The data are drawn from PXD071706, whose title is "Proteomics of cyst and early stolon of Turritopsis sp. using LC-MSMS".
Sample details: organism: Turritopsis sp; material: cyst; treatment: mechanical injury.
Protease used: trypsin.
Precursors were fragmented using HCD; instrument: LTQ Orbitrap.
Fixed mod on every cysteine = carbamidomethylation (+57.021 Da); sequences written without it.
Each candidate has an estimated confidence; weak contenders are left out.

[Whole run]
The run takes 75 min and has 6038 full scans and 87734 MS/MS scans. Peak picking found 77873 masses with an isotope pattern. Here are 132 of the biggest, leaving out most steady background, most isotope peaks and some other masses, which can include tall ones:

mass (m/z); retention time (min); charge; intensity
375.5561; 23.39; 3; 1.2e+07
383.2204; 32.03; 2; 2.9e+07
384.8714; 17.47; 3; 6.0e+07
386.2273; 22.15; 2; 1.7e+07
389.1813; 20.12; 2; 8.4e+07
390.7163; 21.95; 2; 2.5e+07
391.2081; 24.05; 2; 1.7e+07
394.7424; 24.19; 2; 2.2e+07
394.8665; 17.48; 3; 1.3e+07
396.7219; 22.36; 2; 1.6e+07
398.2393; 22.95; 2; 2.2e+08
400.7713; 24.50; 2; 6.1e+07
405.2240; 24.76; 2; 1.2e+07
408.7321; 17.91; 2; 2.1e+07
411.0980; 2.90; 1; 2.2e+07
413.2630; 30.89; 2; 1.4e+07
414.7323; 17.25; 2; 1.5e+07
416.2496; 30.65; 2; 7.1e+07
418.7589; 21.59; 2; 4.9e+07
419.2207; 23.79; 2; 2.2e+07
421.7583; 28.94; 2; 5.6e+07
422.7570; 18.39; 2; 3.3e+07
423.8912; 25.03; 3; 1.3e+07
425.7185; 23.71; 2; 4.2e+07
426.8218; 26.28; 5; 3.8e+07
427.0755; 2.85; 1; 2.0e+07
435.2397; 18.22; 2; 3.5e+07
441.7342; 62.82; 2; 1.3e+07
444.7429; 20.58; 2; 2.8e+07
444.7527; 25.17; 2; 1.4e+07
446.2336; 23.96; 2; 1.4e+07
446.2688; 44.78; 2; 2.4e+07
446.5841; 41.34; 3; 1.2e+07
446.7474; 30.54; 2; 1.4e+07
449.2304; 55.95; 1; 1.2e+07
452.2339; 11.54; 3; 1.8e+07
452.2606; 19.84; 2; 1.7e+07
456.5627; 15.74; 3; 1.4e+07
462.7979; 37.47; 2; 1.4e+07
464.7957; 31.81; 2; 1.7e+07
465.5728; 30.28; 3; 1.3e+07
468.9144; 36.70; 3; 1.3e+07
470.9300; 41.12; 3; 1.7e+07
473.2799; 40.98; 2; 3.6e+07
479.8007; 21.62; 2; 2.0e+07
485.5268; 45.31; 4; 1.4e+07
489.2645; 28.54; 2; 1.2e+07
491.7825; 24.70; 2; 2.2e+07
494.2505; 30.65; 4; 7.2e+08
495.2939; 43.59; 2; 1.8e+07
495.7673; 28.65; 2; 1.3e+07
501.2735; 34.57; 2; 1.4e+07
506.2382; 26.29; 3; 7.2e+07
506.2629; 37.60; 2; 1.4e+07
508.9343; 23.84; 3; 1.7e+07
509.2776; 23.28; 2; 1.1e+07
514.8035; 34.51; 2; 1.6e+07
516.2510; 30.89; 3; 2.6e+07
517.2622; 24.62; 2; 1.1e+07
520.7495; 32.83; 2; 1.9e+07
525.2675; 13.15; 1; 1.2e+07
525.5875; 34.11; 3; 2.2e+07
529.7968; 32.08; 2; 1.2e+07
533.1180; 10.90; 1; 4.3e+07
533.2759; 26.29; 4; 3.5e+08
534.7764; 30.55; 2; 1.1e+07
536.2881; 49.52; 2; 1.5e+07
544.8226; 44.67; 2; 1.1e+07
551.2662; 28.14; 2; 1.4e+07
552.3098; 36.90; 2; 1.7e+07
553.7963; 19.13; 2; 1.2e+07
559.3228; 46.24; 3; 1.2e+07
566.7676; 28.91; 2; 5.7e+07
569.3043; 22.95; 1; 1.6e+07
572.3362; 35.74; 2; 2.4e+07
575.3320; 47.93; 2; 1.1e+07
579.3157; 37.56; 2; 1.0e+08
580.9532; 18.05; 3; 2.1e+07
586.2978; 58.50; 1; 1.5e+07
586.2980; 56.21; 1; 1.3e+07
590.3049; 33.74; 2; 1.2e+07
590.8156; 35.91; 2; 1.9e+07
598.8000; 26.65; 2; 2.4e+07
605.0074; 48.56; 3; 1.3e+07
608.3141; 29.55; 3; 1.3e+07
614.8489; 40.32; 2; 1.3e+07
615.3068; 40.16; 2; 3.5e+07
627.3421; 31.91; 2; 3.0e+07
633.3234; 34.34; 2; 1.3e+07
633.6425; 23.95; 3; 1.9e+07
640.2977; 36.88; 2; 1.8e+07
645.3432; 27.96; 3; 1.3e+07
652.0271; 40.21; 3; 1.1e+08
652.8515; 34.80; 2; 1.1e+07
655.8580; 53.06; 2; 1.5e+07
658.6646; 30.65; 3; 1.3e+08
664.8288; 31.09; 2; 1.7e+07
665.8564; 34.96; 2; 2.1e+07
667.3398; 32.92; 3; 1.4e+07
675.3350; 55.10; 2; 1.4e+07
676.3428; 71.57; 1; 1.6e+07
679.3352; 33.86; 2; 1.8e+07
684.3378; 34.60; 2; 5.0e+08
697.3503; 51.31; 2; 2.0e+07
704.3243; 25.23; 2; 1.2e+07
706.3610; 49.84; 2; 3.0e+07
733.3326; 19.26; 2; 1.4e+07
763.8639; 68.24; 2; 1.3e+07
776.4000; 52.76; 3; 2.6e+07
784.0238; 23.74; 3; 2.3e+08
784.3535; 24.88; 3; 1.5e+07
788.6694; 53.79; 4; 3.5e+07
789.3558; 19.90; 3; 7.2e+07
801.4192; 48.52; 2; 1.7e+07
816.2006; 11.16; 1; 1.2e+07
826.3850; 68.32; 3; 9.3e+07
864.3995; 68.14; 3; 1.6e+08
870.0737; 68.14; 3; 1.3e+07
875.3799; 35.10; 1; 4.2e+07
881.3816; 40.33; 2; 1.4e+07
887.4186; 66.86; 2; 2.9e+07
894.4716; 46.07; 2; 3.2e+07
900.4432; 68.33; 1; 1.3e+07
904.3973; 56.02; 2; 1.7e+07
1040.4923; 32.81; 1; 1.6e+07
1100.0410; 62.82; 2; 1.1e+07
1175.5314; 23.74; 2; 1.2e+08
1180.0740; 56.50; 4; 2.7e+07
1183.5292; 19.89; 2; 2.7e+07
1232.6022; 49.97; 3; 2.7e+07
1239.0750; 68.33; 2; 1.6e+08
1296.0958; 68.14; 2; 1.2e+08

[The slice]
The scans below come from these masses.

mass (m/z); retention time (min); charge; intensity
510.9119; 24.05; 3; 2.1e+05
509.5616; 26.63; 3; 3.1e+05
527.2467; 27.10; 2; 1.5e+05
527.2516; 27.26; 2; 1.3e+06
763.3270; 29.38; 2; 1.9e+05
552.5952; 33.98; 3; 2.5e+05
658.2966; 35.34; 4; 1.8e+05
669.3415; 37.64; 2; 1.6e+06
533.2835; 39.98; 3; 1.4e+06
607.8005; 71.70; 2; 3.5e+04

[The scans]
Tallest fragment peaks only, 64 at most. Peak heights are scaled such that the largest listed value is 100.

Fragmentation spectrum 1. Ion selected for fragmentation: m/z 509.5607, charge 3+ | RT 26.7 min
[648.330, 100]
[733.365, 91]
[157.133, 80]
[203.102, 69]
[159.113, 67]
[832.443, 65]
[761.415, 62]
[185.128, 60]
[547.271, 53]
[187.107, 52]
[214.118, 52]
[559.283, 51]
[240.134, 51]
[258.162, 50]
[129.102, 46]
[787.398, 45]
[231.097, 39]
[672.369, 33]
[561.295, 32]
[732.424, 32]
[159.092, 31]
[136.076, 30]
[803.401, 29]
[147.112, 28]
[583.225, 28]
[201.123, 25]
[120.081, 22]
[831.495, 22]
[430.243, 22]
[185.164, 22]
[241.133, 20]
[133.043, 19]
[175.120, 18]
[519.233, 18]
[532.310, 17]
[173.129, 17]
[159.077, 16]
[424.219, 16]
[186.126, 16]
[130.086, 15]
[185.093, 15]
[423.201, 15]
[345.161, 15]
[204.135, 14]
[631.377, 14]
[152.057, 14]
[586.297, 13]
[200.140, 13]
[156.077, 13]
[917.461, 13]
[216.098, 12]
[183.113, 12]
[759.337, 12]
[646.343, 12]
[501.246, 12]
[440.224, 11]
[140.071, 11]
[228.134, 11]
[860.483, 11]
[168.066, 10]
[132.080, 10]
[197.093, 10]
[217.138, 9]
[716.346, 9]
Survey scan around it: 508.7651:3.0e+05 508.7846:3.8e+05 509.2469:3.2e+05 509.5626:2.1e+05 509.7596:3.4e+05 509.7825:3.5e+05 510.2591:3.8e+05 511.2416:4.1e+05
Matched peaks: y1 +K at 147.112, y2 +G at 204.135, b4 at 423.201, b5 +C at 583.225, y1-H2O at 129.102, y1-NH3 at 130.086, y2-NH3 at 187.107, y6-NH3 at 759.337, immonium C(cam) at 133.043, immonium W at 159.092
Interpretation: HGEVCPAQWEEGK (highly likely)

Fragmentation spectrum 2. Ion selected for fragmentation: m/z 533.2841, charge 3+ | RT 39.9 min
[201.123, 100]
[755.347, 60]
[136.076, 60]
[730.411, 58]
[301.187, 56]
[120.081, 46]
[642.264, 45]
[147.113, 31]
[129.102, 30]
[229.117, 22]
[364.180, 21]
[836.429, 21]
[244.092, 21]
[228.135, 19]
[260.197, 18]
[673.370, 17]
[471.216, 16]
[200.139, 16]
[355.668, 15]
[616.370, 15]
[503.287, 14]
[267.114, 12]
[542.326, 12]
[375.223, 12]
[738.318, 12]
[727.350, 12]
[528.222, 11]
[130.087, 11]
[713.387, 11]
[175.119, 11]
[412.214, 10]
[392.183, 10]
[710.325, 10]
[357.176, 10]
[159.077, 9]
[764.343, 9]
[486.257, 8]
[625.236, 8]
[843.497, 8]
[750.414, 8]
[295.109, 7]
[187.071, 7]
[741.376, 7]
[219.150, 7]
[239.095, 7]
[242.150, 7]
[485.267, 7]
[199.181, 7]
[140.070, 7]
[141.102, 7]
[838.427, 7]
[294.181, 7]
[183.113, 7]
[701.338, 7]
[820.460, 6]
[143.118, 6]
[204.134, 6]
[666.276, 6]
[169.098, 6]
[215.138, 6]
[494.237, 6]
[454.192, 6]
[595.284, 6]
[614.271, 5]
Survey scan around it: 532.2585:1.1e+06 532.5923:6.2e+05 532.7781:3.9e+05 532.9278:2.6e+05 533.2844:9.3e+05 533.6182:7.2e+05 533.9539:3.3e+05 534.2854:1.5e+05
Matched peaks: y1 +K at 147.113, y2 +I at 260.197, y3 +D at 375.223, y4 +Q at 503.287, y5 +I at 616.370, y6 +N at 730.411, y7 +I at 843.497, b4 at 528.222, b5 +N at 642.264, b6 +I at 755.347, y1-H2O at 129.102, y1-NH3 at 130.087, y4-H2O at 485.267, y4-NH3 at 486.257, y6-NH3 at 713.387, b5-NH3 at 625.236, b6-NH3 at 738.318, a5 at 614.271, a6 at 727.350, int(ENI) at 357.176, int(HENI) at 494.237, immonium F at 120.081
Interpretation: FNHENIINIQDIK (almost certain)

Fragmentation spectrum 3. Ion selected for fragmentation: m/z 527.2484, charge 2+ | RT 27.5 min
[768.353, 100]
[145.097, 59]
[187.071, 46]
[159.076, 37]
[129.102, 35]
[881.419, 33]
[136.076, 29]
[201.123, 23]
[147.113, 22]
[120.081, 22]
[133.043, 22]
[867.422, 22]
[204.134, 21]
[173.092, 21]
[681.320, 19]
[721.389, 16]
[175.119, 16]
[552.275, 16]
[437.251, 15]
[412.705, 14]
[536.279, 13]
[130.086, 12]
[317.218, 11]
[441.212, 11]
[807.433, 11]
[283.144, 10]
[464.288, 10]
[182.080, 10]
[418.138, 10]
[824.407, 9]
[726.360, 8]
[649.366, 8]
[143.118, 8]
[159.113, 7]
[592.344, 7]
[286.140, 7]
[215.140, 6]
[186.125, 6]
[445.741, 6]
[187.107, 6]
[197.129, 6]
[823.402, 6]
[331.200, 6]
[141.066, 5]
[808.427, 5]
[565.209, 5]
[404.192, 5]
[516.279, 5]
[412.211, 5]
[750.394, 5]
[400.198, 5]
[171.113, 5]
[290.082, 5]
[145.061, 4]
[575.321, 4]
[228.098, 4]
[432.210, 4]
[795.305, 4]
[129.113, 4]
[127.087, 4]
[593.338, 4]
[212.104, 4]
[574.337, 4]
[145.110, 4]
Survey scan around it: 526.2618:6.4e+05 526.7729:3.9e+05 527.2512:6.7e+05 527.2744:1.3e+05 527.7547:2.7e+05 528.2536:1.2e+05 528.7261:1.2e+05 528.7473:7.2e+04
Matched peaks: y1 +R at 175.119, y3 +YV at 437.251, y4 +D at 552.275, y5 +E at 681.320, y6 +S at 768.353, y7 +V at 867.422, b2 +DA at 187.071, b3 +V at 286.140, a2 at 159.076, immonium R at 129.113, immonium Y at 136.076
Interpretation: DAVSEDYVR (almost certain)

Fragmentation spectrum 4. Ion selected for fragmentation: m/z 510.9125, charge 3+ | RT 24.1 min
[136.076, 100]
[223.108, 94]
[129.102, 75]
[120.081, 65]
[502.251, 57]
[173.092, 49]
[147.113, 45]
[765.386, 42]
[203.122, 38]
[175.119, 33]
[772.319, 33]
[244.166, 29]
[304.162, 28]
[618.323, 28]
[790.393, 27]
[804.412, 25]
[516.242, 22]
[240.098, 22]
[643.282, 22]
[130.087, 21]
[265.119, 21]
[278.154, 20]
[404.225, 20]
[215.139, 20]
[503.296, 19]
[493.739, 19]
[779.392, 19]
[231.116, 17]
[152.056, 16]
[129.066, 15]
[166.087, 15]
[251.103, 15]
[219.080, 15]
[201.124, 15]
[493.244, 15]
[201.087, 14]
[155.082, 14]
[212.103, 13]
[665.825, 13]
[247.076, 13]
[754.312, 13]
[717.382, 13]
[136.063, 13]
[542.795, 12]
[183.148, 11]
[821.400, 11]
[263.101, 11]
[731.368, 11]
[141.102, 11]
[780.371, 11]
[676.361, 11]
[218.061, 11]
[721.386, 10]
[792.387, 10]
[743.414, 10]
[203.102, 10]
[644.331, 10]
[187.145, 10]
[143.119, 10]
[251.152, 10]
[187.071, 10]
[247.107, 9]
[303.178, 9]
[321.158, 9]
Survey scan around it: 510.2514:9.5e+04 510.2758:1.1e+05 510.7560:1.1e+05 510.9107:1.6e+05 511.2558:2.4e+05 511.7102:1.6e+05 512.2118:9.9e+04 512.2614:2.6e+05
Matched peaks: y1 +R at 175.119, y2 +E at 304.162, y4 +PD at 516.242, y5 +K at 644.331, y9²⁺ at 542.795, y11²⁺ +DM at 665.825, b2 +AE at 201.087, a2 at 173.092
Interpretation: AEDMVNQVKPDER (highly likely)

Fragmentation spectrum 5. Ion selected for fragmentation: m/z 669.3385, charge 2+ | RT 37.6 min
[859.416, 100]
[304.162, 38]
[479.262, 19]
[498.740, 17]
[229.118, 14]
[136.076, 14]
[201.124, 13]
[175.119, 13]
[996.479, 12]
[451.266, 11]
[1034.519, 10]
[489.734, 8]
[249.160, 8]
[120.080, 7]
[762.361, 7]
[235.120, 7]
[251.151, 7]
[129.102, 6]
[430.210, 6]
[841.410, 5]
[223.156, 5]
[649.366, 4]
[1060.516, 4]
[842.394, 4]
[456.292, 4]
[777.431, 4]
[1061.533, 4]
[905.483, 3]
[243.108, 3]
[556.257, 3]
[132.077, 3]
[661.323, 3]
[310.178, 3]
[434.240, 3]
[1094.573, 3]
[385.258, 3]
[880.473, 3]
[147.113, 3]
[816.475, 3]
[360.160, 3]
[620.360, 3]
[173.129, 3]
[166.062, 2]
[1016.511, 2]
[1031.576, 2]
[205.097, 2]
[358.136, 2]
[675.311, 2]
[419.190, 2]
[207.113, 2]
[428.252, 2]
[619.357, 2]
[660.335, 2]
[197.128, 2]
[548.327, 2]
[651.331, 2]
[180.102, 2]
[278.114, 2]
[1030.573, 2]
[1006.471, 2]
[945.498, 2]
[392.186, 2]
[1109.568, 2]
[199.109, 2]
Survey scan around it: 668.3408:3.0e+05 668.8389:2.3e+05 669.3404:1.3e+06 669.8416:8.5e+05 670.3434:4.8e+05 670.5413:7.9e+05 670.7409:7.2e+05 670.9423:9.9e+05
Matched peaks: y1 +R at 175.119, y2 +E at 304.162, y6 at 762.361, y7 +P at 859.416, y7²⁺ at 430.210, y8 +H at 996.479, y8²⁺ at 498.740, y9 +L at 1109.568, b2 +DL at 229.118, b4 +LH at 479.262, b8 at 905.483, b9 +E at 1034.519, y7-H2O at 841.410, y7-NH3 at 842.394, y8-H2O²⁺ at 489.734, b9-H2O at 1016.511, a2 at 201.124, a4 at 451.266, precursor-H2O²⁺ at 660.335, int(LH-CO) at 223.156, int(HP) at 235.120, int(LH) at 251.151
Interpretation: DLLHPSLEEER (almost certain)

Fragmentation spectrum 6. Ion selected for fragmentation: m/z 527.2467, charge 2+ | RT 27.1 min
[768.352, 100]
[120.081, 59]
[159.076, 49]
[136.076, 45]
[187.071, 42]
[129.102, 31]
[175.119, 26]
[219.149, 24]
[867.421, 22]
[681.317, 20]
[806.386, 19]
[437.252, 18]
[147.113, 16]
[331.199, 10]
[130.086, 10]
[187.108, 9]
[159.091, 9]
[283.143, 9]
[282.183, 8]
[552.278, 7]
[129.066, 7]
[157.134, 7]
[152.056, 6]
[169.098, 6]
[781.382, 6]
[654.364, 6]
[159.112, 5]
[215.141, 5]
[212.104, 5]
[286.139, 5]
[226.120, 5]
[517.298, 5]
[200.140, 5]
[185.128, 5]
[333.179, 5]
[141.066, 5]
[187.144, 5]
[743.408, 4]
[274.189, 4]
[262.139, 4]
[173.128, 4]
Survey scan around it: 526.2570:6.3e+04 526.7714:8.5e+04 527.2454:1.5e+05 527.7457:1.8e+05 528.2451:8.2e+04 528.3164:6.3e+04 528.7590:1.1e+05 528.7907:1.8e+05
Same precursor as scan 3 and at about the same time. The peaks in common include that scan's b2, b3, y1, y3, y4, y5, y6 and y7.
Matched peaks: y1 +R at 175.119, y2 +V at 274.189, y3 +Y at 437.252, y4 +D at 552.278, y5 +E at 681.317, y6 +S at 768.352, y7 +V at 867.421, b2 +DA at 187.071, b3 +V at 286.139, a2 at 159.076, int(VS-CO) at 159.112, int(VS-H2O) at 169.098, int(VS) at 187.108, immonium Y at 136.076
Interpretation: DAVSEDYVR (almost certain)

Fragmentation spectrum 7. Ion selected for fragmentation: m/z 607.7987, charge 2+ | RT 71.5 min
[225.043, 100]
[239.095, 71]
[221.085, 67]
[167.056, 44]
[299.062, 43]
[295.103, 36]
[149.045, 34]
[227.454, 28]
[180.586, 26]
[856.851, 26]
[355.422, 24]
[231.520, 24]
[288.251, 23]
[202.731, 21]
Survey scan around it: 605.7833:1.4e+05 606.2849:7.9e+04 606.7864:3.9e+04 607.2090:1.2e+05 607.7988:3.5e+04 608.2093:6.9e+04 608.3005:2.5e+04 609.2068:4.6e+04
Matched peaks: none made
Interpretation: unknown

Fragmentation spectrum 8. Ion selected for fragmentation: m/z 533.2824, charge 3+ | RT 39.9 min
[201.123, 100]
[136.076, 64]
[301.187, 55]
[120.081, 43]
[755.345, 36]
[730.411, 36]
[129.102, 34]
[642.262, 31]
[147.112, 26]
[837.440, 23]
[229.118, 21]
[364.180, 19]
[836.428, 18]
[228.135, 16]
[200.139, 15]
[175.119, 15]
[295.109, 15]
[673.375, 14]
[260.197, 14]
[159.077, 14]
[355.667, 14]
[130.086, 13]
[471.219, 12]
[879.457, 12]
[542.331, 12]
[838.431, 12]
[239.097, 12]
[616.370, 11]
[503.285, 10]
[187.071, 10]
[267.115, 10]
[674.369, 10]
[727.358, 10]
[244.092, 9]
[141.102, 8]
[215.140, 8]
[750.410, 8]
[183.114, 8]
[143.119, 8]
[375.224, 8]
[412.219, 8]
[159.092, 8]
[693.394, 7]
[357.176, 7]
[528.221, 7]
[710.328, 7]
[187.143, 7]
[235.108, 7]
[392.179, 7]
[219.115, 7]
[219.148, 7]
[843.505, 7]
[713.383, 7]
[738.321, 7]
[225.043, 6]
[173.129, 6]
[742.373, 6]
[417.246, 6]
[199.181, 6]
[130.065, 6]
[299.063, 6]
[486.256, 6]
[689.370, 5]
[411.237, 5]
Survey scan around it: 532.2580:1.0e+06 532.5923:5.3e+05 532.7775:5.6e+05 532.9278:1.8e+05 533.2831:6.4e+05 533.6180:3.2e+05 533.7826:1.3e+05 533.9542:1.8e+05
The same precursor as scan 2 and at about the same time. Recurring here: that scan's b6, y1, y2, y3, y4, y5, y6 and y7.
Matched peaks: y1 +K at 147.112, y2 +I at 260.197, y3 +D at 375.224, y4 +Q at 503.285, y5 +I at 616.370, y6 +N at 730.411, y7 +I at 843.505, b4 at 528.221, b5 +N at 642.262, b6 +I at 755.345, y1-H2O at 129.102, y1-NH3 at 130.086, y4-NH3 at 486.256, y6-NH3 at 713.383, b6-NH3 at 738.321, a6 at 727.358, int(ENI) at 357.176, int(NIQD) at 471.219, immonium F at 120.081
Interpretation: FNHENIINIQDIK (almost certain)

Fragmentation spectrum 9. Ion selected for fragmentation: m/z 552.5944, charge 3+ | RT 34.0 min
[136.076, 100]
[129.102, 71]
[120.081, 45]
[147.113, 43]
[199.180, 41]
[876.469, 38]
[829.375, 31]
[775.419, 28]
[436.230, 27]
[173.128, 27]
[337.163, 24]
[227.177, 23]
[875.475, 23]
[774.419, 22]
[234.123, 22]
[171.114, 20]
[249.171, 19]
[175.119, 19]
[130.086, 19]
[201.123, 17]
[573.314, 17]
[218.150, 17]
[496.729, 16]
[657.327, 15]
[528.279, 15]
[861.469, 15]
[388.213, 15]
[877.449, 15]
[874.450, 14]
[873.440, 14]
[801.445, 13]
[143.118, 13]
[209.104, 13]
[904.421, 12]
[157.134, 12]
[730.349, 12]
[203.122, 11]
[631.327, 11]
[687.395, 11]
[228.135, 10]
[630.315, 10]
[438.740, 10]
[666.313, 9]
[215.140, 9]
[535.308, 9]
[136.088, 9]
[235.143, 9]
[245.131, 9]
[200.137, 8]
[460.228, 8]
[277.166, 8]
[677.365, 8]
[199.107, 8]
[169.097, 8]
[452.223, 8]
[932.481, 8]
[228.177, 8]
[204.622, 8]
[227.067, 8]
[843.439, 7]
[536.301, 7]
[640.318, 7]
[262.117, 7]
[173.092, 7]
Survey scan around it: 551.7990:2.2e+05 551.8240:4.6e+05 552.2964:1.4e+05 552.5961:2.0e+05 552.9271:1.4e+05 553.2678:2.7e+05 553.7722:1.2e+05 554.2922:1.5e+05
Matched peaks: y1 +K at 147.113, y2 +A at 218.150, y4 +FY at 528.279, y5 +E at 657.327, y8²⁺ +DGY at 496.729, b2 +AH at 209.104, b3 +Q at 337.163, b4 +V at 436.230, b5 +V at 535.308, y1-H2O at 129.102, y1-NH3 at 130.086, y2-NH3 at 201.123, immonium F at 120.081, immonium Y at 136.076
Interpretation: AHQVVEDGYEFYAK (almost certain)

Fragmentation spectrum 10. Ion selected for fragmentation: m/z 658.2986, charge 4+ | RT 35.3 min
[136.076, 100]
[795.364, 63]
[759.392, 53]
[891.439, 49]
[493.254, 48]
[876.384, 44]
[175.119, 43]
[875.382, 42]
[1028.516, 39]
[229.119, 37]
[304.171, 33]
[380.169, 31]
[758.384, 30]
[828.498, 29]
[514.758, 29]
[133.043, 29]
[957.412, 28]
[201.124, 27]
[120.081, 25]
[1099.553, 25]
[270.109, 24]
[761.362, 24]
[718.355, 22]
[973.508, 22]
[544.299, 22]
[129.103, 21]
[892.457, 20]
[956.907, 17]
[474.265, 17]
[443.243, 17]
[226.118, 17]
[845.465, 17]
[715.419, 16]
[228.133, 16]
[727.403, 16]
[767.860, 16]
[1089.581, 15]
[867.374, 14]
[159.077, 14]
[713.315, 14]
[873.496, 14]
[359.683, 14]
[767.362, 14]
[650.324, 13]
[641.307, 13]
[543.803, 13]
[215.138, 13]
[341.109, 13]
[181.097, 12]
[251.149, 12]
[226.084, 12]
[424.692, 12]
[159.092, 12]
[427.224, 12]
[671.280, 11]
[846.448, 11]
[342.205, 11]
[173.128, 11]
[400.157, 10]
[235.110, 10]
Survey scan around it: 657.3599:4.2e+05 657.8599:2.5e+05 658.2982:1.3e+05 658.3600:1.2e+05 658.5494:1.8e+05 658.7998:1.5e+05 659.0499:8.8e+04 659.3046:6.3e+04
Matched peaks: y1 +R at 175.119, y3²⁺ +AD at 181.097, y4 +L at 474.265, y10 at 1028.516, y10²⁺ at 514.758, y11 +A at 1099.553, y15²⁺ at 795.364, y16²⁺ +C at 875.382, y17²⁺ +Y at 956.907, y19³⁺ +PQ at 713.315, b3 +NQH at 380.169, b4 +I at 493.254, b6 +PQ at 718.355, b6²⁺ at 359.683, b2-NH3 at 226.084, int(GT) at 159.077, int(PQ) at 226.118, int(HI) at 251.149, immonium C(cam) at 133.043, immonium Y at 136.076, immonium W at 159.092, y17²⁺+i at 957.412
Interpretation: NQHIPQYCGSCWAHGTTSALADR (almost certain)

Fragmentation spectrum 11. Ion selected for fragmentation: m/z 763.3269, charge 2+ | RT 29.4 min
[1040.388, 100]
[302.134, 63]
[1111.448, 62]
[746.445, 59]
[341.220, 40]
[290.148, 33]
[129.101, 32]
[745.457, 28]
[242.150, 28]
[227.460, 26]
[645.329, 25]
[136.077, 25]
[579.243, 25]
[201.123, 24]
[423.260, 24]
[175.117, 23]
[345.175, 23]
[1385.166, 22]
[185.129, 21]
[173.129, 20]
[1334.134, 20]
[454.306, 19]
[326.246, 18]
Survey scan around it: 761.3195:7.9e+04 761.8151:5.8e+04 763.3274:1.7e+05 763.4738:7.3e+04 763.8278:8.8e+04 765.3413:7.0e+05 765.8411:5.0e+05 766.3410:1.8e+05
Matched peaks: y1 +R at 175.117, y2 +D at 290.148, y5 +SSD at 579.243, y10 at 1040.388, y11 +A at 1111.448, b3 +SDV at 302.134, int(LA) at 185.129, int(LAG) at 242.150, int(VLAG) at 341.220
Interpretation: SDVLAGGSEMSSDDR (highly likely)

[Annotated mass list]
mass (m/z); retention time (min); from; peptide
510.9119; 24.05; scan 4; AEDMVNQVKPDER
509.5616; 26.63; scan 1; HGEVCPAQWEEGK
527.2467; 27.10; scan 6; DAVSEDYVR
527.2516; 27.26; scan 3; DAVSEDYVR
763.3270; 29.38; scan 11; SDVLAGGSEMSSDDR
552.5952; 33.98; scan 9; AHQVVEDGYEFYAK
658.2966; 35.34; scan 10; NQHIPQYCGSCWAHGTTSALADR
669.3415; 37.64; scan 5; DLLHPSLEEER
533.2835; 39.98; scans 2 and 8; FNHENIINIQDIK
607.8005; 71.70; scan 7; unknown